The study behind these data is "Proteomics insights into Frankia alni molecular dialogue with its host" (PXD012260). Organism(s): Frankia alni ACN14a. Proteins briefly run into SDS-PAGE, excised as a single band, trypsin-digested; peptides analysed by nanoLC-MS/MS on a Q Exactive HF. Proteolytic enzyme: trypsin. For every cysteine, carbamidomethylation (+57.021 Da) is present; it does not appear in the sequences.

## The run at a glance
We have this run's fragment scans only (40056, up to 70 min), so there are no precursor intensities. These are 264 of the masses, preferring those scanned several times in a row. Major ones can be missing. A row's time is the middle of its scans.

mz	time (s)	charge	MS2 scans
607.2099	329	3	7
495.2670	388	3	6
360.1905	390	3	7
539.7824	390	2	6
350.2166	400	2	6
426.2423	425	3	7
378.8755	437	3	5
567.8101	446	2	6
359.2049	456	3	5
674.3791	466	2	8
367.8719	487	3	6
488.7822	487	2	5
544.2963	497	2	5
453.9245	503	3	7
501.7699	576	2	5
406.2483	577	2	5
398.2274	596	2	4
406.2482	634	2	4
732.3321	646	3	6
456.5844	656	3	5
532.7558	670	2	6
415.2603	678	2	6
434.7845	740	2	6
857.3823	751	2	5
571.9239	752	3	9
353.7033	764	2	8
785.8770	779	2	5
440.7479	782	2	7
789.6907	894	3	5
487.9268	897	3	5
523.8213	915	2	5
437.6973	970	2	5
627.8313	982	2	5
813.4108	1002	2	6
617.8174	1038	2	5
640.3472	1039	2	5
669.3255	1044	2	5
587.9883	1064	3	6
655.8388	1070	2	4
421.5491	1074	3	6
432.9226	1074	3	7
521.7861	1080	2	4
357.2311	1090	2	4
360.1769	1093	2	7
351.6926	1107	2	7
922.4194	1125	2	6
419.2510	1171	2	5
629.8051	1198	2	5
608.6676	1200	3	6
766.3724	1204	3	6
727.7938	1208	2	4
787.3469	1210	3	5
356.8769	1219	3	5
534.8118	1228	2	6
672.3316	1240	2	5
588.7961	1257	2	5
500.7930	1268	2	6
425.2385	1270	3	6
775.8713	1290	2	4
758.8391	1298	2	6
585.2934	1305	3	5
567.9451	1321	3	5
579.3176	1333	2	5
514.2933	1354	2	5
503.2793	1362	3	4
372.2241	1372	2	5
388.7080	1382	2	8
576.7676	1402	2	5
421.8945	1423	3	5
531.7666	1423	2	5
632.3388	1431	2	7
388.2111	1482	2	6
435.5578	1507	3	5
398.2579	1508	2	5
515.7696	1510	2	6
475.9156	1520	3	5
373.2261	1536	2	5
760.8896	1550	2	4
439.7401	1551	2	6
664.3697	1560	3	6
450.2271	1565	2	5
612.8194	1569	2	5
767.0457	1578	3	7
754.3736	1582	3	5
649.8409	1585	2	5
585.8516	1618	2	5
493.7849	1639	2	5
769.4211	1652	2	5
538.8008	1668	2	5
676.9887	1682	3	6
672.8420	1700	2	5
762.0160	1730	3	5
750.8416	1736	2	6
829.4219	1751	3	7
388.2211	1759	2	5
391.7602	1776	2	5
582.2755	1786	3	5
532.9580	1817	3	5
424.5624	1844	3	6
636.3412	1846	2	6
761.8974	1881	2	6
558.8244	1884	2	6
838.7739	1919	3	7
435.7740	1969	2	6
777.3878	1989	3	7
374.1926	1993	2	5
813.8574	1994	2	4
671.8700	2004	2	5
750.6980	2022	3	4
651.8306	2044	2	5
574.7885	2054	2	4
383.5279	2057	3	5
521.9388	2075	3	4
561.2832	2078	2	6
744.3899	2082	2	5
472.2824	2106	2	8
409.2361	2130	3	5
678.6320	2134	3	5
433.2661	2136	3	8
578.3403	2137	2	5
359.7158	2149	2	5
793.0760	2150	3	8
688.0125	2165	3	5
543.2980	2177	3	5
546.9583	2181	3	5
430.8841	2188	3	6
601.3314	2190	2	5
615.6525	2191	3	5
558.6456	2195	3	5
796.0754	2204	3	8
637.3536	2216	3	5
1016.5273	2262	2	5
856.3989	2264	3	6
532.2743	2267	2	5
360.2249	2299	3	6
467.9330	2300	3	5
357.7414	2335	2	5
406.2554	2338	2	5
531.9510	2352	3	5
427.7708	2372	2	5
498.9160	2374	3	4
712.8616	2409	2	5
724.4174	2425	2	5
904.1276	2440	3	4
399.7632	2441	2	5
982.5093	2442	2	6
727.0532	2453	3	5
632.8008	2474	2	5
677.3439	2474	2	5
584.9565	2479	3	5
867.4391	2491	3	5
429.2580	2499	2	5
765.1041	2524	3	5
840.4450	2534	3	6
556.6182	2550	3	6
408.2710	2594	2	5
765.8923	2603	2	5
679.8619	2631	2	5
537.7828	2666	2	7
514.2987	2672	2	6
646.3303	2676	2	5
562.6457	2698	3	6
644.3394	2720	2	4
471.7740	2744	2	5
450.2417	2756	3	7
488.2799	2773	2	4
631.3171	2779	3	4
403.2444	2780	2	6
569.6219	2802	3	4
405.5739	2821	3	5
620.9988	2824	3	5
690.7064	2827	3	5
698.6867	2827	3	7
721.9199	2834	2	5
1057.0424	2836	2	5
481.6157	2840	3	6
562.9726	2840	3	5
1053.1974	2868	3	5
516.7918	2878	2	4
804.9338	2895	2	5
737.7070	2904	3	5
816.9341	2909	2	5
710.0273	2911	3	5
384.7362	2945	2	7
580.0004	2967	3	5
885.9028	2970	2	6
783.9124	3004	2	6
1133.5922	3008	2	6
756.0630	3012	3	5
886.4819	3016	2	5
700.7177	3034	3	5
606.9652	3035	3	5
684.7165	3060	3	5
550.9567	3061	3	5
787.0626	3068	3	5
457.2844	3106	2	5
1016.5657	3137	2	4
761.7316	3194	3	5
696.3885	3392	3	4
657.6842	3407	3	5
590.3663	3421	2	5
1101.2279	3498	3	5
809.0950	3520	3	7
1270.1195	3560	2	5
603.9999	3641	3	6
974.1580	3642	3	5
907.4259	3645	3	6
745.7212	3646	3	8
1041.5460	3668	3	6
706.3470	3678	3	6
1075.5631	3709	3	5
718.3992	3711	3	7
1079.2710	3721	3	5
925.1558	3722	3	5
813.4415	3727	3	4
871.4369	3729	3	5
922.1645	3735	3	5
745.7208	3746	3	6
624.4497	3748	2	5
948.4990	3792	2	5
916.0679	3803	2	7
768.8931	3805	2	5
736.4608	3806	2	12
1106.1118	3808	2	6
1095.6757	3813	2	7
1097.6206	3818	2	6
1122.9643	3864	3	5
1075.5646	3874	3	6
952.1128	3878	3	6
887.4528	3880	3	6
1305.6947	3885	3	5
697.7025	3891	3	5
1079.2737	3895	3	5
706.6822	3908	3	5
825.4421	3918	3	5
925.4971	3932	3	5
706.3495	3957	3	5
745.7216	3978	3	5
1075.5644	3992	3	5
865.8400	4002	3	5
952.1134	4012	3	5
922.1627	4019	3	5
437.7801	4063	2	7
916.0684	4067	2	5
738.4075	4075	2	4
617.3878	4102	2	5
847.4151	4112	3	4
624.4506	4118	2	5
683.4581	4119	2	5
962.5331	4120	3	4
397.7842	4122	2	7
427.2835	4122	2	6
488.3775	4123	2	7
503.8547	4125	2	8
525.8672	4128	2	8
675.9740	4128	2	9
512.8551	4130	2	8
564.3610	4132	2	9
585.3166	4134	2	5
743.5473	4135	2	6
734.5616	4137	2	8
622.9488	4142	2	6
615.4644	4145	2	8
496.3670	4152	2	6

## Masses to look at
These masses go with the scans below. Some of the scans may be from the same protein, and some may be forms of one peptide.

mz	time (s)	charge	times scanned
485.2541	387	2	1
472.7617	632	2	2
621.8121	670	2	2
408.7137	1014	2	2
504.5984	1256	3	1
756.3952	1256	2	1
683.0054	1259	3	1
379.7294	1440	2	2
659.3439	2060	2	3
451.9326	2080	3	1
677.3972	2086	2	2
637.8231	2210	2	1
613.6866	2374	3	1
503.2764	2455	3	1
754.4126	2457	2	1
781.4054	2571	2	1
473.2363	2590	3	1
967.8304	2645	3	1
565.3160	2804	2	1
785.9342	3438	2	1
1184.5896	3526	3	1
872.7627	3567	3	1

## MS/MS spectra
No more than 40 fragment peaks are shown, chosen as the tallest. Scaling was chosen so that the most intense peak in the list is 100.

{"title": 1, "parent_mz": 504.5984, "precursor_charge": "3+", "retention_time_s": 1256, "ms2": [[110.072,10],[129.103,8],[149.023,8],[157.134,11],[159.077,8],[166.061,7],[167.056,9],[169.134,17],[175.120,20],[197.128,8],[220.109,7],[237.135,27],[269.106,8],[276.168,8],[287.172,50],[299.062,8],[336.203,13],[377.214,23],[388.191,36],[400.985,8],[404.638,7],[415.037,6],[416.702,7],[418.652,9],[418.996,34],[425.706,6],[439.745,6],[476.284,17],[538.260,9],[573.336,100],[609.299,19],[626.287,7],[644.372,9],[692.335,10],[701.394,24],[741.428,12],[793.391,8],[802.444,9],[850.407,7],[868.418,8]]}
Top hit: VHVSDATTGAPVTTR
Conf.: very high, 99%
Peak assignments:
- immonium H, 110.072
- int TG, 159.077
- int PV-CO, 169.134
- y1, 175.120
- int PV, 197.128
- b2, 237.135
- y2, 276.168
- y5²⁺, 287.172
- b3, 336.203
- y3, 377.214
- b9-H2O²⁺, 425.706
- y4, 476.284
- b5, 538.260
- y5, 573.336
- b6, 609.299
- y6, 644.372
- b7-H2O, 692.335
- y7, 701.394
- b8-H2O, 793.391
- y8, 802.444
- b9-H2O, 850.407
- b9, 868.418

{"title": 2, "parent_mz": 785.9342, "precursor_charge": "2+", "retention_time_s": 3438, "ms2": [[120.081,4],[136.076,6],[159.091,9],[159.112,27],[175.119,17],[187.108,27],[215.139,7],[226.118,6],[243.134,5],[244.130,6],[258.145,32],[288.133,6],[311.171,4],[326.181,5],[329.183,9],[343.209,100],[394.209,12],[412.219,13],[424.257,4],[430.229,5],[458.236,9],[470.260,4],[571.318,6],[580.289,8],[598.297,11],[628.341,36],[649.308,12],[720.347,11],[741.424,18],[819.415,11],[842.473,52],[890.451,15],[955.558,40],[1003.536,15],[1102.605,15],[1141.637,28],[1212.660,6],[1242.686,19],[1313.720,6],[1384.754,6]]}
Top hit: SVAATWITLGLDPAR
Conf.: very high, 99%
Peak assignments:
- immonium W, 159.091
- a2, 159.112
- y1, 175.119
- b2, 187.108
- int IT, 215.139
- int AAT-H2O, 226.118
- int AAT, 244.130
- b3, 258.145
- int TW, 288.133
- b4-H2O, 311.171
- y3-NH3, 326.181
- b4, 329.183
- y3, 343.209
- b5-H2O, 412.219
- b5, 430.229
- y4, 458.236
- y5, 571.318
- b6-H2O, 598.297
- y6, 628.341
- y7, 741.424
- y8, 842.473
- y9, 955.558
- y10, 1141.637
- y11, 1242.686
- y12, 1313.720
- y13, 1384.754

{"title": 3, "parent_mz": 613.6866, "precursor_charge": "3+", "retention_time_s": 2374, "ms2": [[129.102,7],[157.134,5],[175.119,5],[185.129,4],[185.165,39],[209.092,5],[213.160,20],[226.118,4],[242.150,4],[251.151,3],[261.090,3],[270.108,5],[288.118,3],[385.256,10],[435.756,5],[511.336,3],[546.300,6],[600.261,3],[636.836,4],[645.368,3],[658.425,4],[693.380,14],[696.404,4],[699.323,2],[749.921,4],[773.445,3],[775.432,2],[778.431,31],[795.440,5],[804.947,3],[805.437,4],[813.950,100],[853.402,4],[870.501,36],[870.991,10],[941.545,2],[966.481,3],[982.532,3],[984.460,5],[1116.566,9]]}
Top hit: VLAGILRPTSGEVSVQGR
Conf.: very high, 99%
Peak assignments:
- int LA-CO, 157.134
- y1, 175.119
- int LA, 185.129
- a2, 185.165
- b2, 213.160
- int LAG, 242.150
- y5, 546.300
- y12²⁺, 636.836
- y6, 645.368
- y13²⁺, 693.380
- y14²⁺, 749.921
- y15²⁺, 778.431
- y16-H2O²⁺, 804.947
- y16-NH3²⁺, 805.437
- y16²⁺, 813.950
- y17²⁺, 870.501
- y11, 1116.566

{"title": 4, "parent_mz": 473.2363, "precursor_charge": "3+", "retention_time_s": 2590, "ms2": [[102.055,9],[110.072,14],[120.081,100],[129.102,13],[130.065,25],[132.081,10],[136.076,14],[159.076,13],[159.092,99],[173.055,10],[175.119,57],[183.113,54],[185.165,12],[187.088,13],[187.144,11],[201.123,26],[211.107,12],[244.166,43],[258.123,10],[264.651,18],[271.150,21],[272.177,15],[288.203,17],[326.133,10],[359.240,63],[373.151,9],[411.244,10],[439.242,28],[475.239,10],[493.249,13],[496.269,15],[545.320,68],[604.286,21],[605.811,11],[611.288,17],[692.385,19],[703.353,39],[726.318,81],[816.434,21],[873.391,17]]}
Top hit: RGGPAGDDFWALR
Conf.: very high, 99%
Peak assignments:
- immonium F, 120.081
- immonium W, 159.092
- int GD, 173.055
- y1, 175.119
- int WA, 258.123
- y4-NH3²⁺, 264.651
- b3, 271.150
- y2, 288.203
- y3, 359.240
- a5, 411.244
- b5, 439.242
- b6, 496.269
- y4, 545.320
- b7, 611.288
- y5, 692.385
- b8, 726.318
- b9, 873.391
Likely also present: EVDAWIVEHYR (3+), giving y3 475.239, y4 604.286, y5 703.353, y6 816.434

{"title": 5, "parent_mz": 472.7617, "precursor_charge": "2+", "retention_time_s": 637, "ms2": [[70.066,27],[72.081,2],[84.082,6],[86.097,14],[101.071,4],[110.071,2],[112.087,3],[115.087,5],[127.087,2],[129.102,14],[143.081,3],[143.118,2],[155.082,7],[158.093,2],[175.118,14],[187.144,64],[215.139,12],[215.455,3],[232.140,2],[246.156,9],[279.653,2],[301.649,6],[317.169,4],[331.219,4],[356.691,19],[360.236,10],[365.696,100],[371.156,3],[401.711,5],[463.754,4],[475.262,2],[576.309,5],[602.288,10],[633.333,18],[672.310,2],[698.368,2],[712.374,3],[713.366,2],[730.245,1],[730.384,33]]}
Top hit: TLPGTDGRK
Conf.: very high, 99%
Peak assignments:
- immonium P, 70.066
- immonium K-NH3, 84.082
- immonium L/I, 86.097
- immonium R-NH3, 112.087
- int PG-CO, 127.087
- y1-H2O, 129.102
- int PG, 155.082
- a2, 187.144
- b2, 215.139
- y5-H2O²⁺, 279.653
- y6²⁺, 317.169
- y7-H2O²⁺, 356.691
- y3, 360.236
- y7²⁺, 365.696
- int PGTD, 371.156
- precursor-H2O²⁺, 463.754
- y4, 475.262
- y5, 576.309
- y6, 633.333
- y7-H2O, 712.374
- y7, 730.384

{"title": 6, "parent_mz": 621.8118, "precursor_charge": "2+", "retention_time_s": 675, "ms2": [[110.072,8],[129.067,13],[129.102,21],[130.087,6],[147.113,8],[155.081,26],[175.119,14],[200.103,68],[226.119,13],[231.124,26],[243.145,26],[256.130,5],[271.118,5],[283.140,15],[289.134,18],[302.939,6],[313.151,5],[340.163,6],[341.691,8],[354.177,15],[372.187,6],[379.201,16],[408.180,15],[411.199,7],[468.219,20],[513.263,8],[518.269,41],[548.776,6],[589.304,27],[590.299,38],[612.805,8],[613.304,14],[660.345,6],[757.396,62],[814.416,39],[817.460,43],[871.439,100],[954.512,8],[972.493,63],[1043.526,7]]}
Top hit: AGAATGGPAAGGAGTR
Conf.: very high, 99%
Peak assignments:
- b2, 129.067
- int GP, 155.081
- y1, 175.119
- b3, 200.103
- int GPA, 226.119
- int GGPA, 283.140
- int TGGP, 313.151
- b5-H2O, 354.177
- b5, 372.187
- y9²⁺, 379.201
- b6-H2O, 411.199
- b7-H2O, 468.219
- y13-H2O²⁺, 513.263
- y6, 518.269
- y14-H2O²⁺, 548.776
- y7, 589.304
- precursor-H2O²⁺, 612.805
- precursor-NH3²⁺, 613.304
- y8, 660.345
- y9, 757.396
- y10, 814.416
- y11, 871.439
- y12, 972.493
- y13, 1043.526

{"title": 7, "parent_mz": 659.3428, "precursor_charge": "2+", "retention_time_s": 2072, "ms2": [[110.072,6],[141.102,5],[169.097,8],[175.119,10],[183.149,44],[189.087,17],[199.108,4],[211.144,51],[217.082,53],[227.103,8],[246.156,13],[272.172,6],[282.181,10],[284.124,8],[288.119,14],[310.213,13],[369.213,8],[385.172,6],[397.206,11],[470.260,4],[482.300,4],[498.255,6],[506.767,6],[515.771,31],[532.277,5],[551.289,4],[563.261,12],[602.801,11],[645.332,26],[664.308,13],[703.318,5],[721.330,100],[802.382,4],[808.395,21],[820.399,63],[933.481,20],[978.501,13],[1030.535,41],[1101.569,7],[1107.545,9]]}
Top hit: IPEGIYPAGSSAR
Conf.: very high, 99%
Peak assignments:
- y1, 175.119
- a2, 183.149
- b2, 211.144
- y2, 246.156
- int PEG, 284.124
- a4, 369.213
- b4, 397.206
- y12²⁺, 602.801
- y7, 645.332
- y8, 808.395
- y10, 978.501
- y11, 1107.545

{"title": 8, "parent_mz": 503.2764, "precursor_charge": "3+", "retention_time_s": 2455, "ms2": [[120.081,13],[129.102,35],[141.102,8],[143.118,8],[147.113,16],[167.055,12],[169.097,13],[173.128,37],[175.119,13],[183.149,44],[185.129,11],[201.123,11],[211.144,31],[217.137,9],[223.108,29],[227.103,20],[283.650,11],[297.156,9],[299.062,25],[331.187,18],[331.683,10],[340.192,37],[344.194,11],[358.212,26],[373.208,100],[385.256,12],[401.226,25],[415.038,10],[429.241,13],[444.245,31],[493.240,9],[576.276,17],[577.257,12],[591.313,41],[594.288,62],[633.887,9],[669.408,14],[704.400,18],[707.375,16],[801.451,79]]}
Top hit: SYKNTIPLFAPEK
Conf.: very high, 99%
Peak assignments:
- immonium F, 120.081
- y1-H2O, 129.102
- int AP-CO, 141.102
- y1, 147.113
- int AP, 169.097
- int IP-CO, 183.149
- int IP, 211.144
- a2, 223.108
- int PE, 227.103
- int KNT, 344.194
- int PLF, 358.212
- y3, 373.208
- y7²⁺, 401.226
- y4, 444.245
- b4, 493.240
- b5-H2O, 576.276
- b5-NH3, 577.257
- y5, 591.313
- b5, 594.288
- y6, 704.400
- b6, 707.375
- y7, 801.451

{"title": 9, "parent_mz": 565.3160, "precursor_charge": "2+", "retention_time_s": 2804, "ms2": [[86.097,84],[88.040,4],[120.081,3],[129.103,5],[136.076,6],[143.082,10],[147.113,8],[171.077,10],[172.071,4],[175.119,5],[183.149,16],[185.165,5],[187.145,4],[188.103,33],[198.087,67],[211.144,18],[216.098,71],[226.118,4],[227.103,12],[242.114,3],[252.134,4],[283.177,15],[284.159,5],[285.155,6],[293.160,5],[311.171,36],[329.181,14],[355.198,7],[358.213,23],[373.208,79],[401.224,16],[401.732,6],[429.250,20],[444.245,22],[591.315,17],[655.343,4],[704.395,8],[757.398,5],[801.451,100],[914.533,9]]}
Relative to scan 8, this peptide measures about 378.19 Da lighter. Recurring here: that scan's y1, y3, y4, y5, y6 and y7. Shifted by that mass: scan 8's b5 to 216.098 (b2 here), b6 to 329.181 (b3 here).
Top hit: NTIPLFAPEK
Conf.: very high, 99%
Peak assignments:
- immonium L/I, 86.097
- immonium F, 120.081
- y1-H2O, 129.103
- y1, 147.113
- int IP-CO, 183.149
- a2, 188.103
- b2-H2O, 198.087
- int IP, 211.144
- b2, 216.098
- int PE, 227.103
- b3-H2O, 311.171
- b3, 329.181
- y3-H2O, 355.198
- int PLF, 358.213
- y3, 373.208
- int PLFA, 429.250
- y4, 444.245
- y5, 591.315
- int PLFAPE, 655.343
- y6, 704.395
- y7, 801.451
- y8, 914.533

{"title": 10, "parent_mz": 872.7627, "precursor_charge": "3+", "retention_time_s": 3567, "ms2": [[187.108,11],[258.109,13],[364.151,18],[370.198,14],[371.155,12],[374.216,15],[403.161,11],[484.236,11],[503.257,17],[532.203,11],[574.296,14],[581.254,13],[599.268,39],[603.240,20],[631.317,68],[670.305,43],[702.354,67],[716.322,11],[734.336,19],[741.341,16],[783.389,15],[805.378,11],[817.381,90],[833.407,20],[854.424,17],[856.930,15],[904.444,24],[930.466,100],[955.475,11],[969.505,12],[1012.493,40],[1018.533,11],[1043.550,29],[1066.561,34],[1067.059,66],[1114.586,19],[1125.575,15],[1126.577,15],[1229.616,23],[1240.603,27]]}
Top hit: EQYEALVAPGSELDAILDAGAEQAR
Conf.: very high, 99%
Peak assignments:
- b2, 258.109
- int YEA, 364.151
- int PGSE, 371.155
- y3, 374.216
- b3-H2O, 403.161
- y4, 503.257
- b4-H2O, 532.203
- y5, 574.296
- int PGSELD, 599.268
- b5-H2O, 603.240
- y6, 631.317
- y7, 702.354
- b6-H2O, 716.322
- b6, 734.336
- y8, 817.381
- b7, 833.407
- y17²⁺, 856.930
- b8, 904.444
- y9, 930.466
- y10, 1043.550
- y11, 1114.586
- y12, 1229.616

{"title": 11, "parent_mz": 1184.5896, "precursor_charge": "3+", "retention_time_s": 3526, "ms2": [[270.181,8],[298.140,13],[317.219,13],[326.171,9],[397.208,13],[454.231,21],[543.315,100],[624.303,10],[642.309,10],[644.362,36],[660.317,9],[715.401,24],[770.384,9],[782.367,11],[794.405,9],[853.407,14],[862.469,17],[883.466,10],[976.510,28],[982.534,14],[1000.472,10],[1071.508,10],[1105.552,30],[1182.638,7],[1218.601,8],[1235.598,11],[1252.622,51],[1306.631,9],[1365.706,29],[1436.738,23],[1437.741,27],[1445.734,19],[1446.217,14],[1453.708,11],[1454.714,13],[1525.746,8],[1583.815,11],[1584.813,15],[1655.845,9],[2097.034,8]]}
Top hit: GIVSDSTPVEQPKDPDASAAFALFENFATPEAVK with an M+3 precursor
Conf.: high, 85%
Other possibilities: GIVSDSTPVEQ(deam)PKDPDASAAFALFENFATPEAVK with an M+2 precursor - very low, 5%
Peak assignments under the best match:
- b3, 270.181
- int PEA, 298.140
- y3, 317.219
- int PVE, 326.171
- int PEAV, 397.208
- b5-H2O, 454.231
- y5, 543.315
- int PKDPDA, 624.303
- b7-H2O, 642.309
- y6, 644.362
- b7, 660.317
- y7, 715.401
- y8, 862.469
- y9, 976.510
- y10, 1105.552
- y23²⁺, 1218.601
- y11-NH3, 1235.598
- y11, 1252.622
- y12, 1365.706
- y13, 1436.738
- y13 M+1, 1437.741
- b14, 1453.708
- b14 M+1, 1454.714
- y14, 1583.815
- y14 M+1, 1584.813

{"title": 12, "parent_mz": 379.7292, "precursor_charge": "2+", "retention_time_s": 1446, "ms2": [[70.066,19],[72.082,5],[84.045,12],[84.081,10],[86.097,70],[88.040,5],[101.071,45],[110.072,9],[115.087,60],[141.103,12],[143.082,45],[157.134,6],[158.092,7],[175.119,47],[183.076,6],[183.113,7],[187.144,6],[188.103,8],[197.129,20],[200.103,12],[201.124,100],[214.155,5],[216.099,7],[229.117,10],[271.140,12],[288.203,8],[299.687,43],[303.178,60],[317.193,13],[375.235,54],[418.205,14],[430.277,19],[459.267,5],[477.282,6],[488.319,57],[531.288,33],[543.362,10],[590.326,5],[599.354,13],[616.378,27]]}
Top hit: AAQISLR
Conf.: very high, 99%
Peak assignments:
- immonium Q-NH3, 84.045
- immonium L/I, 86.097
- immonium Q, 101.071
- a2, 115.087
- b2, 143.082
- y1-NH3, 158.092
- y1, 175.119
- int IS-H2O, 183.113
- int AQ, 200.103
- int IS, 201.124
- b3, 271.140
- y2, 288.203
- y5-H2O²⁺, 299.687
- y3, 375.235
- y4, 488.319
- y5-NH3, 599.354
- y5, 616.378

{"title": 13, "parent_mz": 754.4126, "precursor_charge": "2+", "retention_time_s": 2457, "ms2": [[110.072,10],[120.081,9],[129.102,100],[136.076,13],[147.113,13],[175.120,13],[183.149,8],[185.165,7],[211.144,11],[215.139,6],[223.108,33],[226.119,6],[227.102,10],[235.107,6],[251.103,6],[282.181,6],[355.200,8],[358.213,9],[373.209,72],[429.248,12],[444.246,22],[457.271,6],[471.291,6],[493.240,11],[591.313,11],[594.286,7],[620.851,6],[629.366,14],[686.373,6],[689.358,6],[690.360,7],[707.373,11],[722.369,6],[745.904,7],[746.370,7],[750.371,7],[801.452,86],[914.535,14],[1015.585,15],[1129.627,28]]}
Same neutral mass as scan 8, in a different charge state and at about the same time. The peaks in common include scan 8's b4, b5, b6, y1, y3, y4, y5 and y7.
Top hit: SYKNTIPLFAPEK
Conf.: very high, 99%
Peak assignments:
- immonium F, 120.081
- y1-H2O, 129.102
- immonium Y, 136.076
- y1, 147.113
- int IP-CO, 183.149
- int IP, 211.144
- int TI, 215.139
- a2, 223.108
- int PE, 227.102
- b2, 251.103
- y3-H2O, 355.200
- int PLF, 358.213
- y3, 373.209
- int PLFA, 429.248
- y4, 444.246
- b4, 493.240
- y5, 591.313
- b5, 594.286
- y11-NH3²⁺, 620.851
- y11²⁺, 629.366
- b6-H2O, 689.358
- b6, 707.373
- precursor-NH3²⁺, 745.904
- y7, 801.452
- y8, 914.535
- y9, 1015.585
- y10, 1129.627

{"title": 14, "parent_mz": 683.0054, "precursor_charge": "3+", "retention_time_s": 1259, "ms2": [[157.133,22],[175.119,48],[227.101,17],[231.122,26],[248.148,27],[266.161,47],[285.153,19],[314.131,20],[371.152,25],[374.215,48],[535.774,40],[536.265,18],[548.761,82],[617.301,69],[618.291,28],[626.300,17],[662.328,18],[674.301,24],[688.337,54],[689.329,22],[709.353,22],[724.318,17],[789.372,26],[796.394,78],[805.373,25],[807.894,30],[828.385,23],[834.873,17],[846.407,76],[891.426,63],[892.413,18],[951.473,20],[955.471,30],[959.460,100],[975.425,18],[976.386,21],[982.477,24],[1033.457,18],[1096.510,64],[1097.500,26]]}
Top hit: HKIDDDVKHYSSGQYVR
Conf.: very high, 99%
Peak assignments:
- y1, 175.119
- b2-H2O, 248.148
- b2, 266.161
- b9-H2O²⁺, 535.774
- b9-NH3²⁺, 536.265
- y9²⁺, 548.761
- b10-H2O²⁺, 617.301
- b10²⁺, 626.300
- y6, 709.353
- b6, 724.318
- y7, 796.394
- b7-H2O, 805.373
- y14²⁺, 834.873
- y15²⁺, 891.426
- b8, 951.473
- y16²⁺, 955.471
- y8, 959.460
- y9, 1096.510

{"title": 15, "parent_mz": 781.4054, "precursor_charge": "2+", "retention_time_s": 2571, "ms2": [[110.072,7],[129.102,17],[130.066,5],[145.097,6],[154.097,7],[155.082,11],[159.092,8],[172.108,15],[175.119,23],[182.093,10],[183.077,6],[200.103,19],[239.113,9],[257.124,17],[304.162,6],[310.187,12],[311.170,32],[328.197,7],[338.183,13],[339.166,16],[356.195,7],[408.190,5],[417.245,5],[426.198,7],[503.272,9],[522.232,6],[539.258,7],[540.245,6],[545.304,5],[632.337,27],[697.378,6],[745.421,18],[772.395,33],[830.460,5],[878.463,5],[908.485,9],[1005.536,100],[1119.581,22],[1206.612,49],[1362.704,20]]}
Top hit: QAGVSNPYLSQIER
Conf.: very high, 99%
Peak assignments:
- a2, 172.108
- y1, 175.119
- b2-H2O, 182.093
- b2-NH3, 183.077
- b2, 200.103
- b3-H2O, 239.113
- b3, 257.124
- y2, 304.162
- a4, 328.197
- b4-H2O, 338.183
- b4-NH3, 339.166
- b4, 356.195
- y3, 417.245
- b5-NH3, 426.198
- y8²⁺, 503.272
- b6-H2O, 539.258
- b6-NH3, 540.245
- y4, 545.304
- y5, 632.337
- y6, 745.421
- precursor-H2O²⁺, 772.395
- y7, 908.485
- y8, 1005.536
- y9, 1119.581
- y10, 1206.612
- y12, 1362.704

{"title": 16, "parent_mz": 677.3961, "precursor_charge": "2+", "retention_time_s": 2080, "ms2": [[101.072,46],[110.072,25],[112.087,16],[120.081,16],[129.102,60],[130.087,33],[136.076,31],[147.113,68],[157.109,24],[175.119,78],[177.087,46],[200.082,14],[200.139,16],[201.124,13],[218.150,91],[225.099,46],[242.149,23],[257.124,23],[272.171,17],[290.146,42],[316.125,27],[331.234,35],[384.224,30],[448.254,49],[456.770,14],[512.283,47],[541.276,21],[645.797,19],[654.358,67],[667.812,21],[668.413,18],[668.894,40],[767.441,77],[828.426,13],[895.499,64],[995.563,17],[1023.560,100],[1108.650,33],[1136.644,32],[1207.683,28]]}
Top hit: RPSAEILQQIAK
Conf.: very high, 99%
Peak assignments:
- immonium Q, 101.072
- immonium R-NH3, 112.087
- y1-H2O, 129.102
- y1-NH3, 130.087
- y1, 147.113
- y2-H2O, 200.139
- y2-NH3, 201.124
- y2, 218.150
- int LQ, 242.149
- int QQ, 257.124
- y3, 331.234
- b7²⁺, 384.224
- b8²⁺, 448.254
- b9²⁺, 512.283
- b5, 541.276
- b6, 654.358
- b7, 767.441
- b8, 895.499
- a9, 995.563
- b9, 1023.560
- a10, 1108.650
- b10, 1136.644
- b11, 1207.683

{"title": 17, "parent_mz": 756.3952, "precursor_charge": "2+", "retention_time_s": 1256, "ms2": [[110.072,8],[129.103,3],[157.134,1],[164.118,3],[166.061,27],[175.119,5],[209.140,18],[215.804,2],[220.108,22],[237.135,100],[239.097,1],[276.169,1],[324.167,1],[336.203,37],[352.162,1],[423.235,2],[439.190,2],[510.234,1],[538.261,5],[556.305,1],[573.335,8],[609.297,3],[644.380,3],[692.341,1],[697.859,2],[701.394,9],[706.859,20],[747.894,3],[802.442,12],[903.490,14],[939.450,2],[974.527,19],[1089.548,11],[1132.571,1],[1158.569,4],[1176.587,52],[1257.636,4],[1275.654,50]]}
The same neutral mass as scan 1, in a different charge state and at about the same time. The peaks in common include that scan's b3, b5, b6, y1, y2, y5, y7 and y8.
Top hit: VHVSDATTGAPVTTR
Conf.: very high, 99%
Peak assignments:
- immonium H, 110.072
- y1, 175.119
- a2, 209.140
- b2, 237.135
- y2, 276.169
- int HVS, 324.167
- b3, 336.203
- b4, 423.235
- int HVSD, 439.190
- b5, 538.261
- y5-NH3, 556.305
- y5, 573.335
- b6, 609.297
- b7-H2O, 692.341
- y14-H2O²⁺, 697.859
- y7, 701.394
- y14²⁺, 706.859
- y8, 802.442
- y9, 903.490
- b10, 939.450
- y10, 974.527
- y11, 1089.548
- y12-H2O, 1158.569
- y12, 1176.587
- y13-H2O, 1257.636
- y13, 1275.654

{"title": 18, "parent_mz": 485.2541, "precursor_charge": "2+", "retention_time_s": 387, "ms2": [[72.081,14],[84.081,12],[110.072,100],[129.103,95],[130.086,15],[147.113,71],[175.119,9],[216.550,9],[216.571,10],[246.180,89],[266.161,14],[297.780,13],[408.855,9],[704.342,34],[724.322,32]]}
Top hit: HKIDDDVK
Conf.: high, 90%
Peak assignments:
- immonium V, 72.081
- immonium K-NH3, 84.081
- immonium H, 110.072
- y1-H2O, 129.103
- y1-NH3, 130.086
- y1, 147.113
- y2, 246.180
- b2, 266.161
- y6, 704.342
- b6, 724.322

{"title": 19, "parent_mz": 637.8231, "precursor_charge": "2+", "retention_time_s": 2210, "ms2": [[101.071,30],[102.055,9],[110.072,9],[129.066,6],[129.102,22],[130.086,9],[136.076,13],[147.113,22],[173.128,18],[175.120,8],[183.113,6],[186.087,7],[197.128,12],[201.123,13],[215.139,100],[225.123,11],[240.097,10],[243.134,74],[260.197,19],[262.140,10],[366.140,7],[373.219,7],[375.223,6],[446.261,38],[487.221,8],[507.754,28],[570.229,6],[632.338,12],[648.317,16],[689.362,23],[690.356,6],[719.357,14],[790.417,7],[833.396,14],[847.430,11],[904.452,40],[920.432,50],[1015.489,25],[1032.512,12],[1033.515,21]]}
Top hit: LEQGGTGWGELK
Conf.: very high, 99%
Peak assignments:
- immonium Q, 101.071
- immonium E, 102.055
- y1-H2O, 129.102
- y1-NH3, 130.086
- y1, 147.113
- int QG, 186.087
- a2, 215.139
- b2-H2O, 225.123
- b2, 243.134
- y2, 260.197
- y4, 446.261
- y10-H2O²⁺, 507.754
- y5, 632.338
- y6, 689.362
- y7, 790.417
- y8, 847.430
- y9, 904.452
- y10-NH3, 1015.489
- y10, 1032.512

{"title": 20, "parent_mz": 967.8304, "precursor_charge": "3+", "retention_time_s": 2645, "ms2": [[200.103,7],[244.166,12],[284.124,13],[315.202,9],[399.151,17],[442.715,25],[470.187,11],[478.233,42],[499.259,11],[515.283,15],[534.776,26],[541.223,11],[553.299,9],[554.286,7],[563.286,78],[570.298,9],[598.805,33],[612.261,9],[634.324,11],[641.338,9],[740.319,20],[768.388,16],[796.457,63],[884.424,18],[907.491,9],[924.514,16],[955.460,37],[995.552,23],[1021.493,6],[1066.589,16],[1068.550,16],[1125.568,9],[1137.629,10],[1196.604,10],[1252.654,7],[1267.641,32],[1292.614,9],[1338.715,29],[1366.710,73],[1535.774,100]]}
Top hit: RAAAEAAQDALGAAVPADDAAAQPAIAEAPK
Conf.: very high, 99%
Peak assignments:
- int AQ, 200.103
- y2, 244.166
- int PAD, 284.124
- y3, 315.202
- int PADD, 399.151
- b9²⁺, 442.715
- int PADDA, 470.187
- b10²⁺, 478.233
- b5, 499.259
- y5, 515.283
- b11²⁺, 534.776
- int PADDAA, 541.223
- int PAIAEA, 553.299
- b12-H2O²⁺, 554.286
- b12²⁺, 563.286
- b6, 570.298
- b13²⁺, 598.805
- b14²⁺, 634.324
- b7, 641.338
- y16²⁺, 768.388
- y8, 796.457
- b9, 884.424
- y9-NH3, 907.491
- y9, 924.514
- b10, 955.460
- y10, 995.552
- y11, 1066.589
- b11, 1068.550
- b12, 1125.568
- y12, 1137.629
- b13, 1196.604
- y13, 1252.654
- b14, 1267.641
- a15, 1338.715
- b15, 1366.710
- y16, 1535.774

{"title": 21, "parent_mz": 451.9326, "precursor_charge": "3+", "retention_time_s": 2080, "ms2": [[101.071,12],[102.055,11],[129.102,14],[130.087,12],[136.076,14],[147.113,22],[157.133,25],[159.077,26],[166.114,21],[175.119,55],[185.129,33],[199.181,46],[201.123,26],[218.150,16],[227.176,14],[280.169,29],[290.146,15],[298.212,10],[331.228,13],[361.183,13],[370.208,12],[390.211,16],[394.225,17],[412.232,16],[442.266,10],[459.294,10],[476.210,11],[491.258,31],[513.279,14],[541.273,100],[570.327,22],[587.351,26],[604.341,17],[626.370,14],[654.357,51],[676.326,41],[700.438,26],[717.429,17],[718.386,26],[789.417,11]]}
The same neutral mass as scan 16, in a different charge state and at about the same time. Recurring here: that scan's b5, b6, y1 and y2.
Top hit: RPSAEILQQIAK
Conf.: very high, 99%
Peak assignments:
- immonium Q, 101.071
- immonium E, 102.055
- y1-H2O, 129.102
- y1-NH3, 130.087
- y1, 147.113
- int IA-CO, 157.133
- int SA, 159.077
- int IA, 185.129
- int IL-CO, 199.181
- y2-NH3, 201.123
- y2, 218.150
- int IL, 227.176
- int LQQ, 370.208
- b4, 412.232
- y4-NH3, 442.266
- y4, 459.294
- a5, 513.279
- b5, 541.273
- y5-NH3, 570.327
- y5, 587.351
- b11²⁺, 604.341
- b6, 654.357
- y6, 700.438

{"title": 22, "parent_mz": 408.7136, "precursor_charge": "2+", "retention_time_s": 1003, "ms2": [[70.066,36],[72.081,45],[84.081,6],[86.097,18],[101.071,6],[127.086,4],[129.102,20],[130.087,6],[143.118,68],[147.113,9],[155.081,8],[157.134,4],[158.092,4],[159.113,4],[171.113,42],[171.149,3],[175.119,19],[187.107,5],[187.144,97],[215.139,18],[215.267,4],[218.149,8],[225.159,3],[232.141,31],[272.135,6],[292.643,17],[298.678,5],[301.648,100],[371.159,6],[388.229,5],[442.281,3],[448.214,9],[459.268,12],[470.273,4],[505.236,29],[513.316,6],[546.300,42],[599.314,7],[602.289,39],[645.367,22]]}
Compared with scan 5, this peptide measures about 128.10 Da lighter. Shared peaks include that scan's b2. Moved by the same mass, divided by the ion's charge: scan 5's y3 to 232.141 (y2 here), y5 to 448.214 (y4 here), y6 to 505.236 (y5 here), y7 to 602.289 (y6 here), y7²⁺ to 301.648 (y6²⁺ here).
Top hit: TLPGTDGR
Conf.: very high, 99%
Peak assignments:
- immonium P, 70.066
- immonium L/I, 86.097
- int PG-CO, 127.086
- int PG, 155.081
- y1-NH3, 158.092
- y1, 175.119
- a2, 187.144
- b2, 215.139
- y2, 232.141
- y6-H2O²⁺, 292.643
- y6²⁺, 301.648
- y4, 448.214
- y5, 505.236
- y6, 602.289
Likely also present: AVVSAVNR (2+), giving b2 171.113, y3 388.229, y4 459.268, y5 546.300, y6 645.367

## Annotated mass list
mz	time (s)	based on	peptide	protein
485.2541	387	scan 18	HKIDDDVK	ABC transporter ATP-binding protein (Partial match) (Q0RRC1)
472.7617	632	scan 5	TLPGTDGRK	trpS
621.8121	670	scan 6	AGAATGGPAAGGAGTR	DNA-binding protein (Partial match) (Q0RS43)
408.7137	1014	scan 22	TLPGTDGR	trpS
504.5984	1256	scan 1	VHVSDATTGAPVTTR	ABC transporter ATP-binding protein (Partial match) (Q0RRC1)
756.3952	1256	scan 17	VHVSDATTGAPVTTR	ABC transporter ATP-binding protein (Partial match) (Q0RRC1)
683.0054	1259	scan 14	HKIDDDVKHYSSGQYVR	ABC transporter ATP-binding protein (Partial match) (Q0RRC1)
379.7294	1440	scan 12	AAQISLR	DNA-binding protein (Partial match) (Q0RS43)
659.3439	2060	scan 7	IPEGIYPAGSSAR	trpS
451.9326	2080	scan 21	RPSAEILQQIAK	DNA-binding protein (Partial match) (Q0RS43)
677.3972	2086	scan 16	RPSAEILQQIAK	DNA-binding protein (Partial match) (Q0RS43)
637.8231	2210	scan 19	LEQGGTGWGELK	trpS
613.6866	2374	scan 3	VLAGILRPTSGEVSVQGR	ABC transporter ATP-binding protein (Partial match) (Q0RRC1)
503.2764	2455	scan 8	SYKNTIPLFAPEK	trpS
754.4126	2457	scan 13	SYKNTIPLFAPEK	trpS
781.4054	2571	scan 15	QAGVSNPYLSQIER	DNA-binding protein (Partial match) (Q0RS43)
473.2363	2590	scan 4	RGGPAGDDFWALR	ABC transporter ATP-binding protein (Partial match) (Q0RRC1)
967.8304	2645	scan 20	RAAAEAAQDALGAAVPADDAAAQPAIAEAPK	DNA-binding protein (Partial match) (Q0RS43)
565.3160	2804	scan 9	NTIPLFAPEK	trpS
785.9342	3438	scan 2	SVAATWITLGLDPAR	trpS
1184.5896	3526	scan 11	GIVSDSTPVEQPKDPDASAAFALFENFATPEAVK with an M+3 precursor	trpS
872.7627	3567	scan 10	EQYEALVAPGSELDAILDAGAEQAR	trpS

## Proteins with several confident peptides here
- Scans 1, 3, 4, 14, 17 and 18: 5 peptides of ABC transporter ATP-binding protein (Partial match) (FRAAL1238, Q0RRC1). These scans cover residues 157-169, 197-214, 264-280 and 475-489 of its 516 residues.
- Scans 2, 5, 7, 8, 9, 10, 11, 13, 19 and 22: 9 peptides of Tryptophan--tRNA ligase (trpS, Q0RCC0). These scans cover residues 65-79, 187-208, 212-224, 232-265, 271-282 and 298-322 of its 341 residues.
- Scans 6, 12, 15, 16, 20 and 21: 5 peptides of DNA-binding protein (Partial match) (FRAAL0956, Q0RS43). These scans cover residues 19-25, 30-43, 47-58, 118-133 and 196-226 of its 328 residues.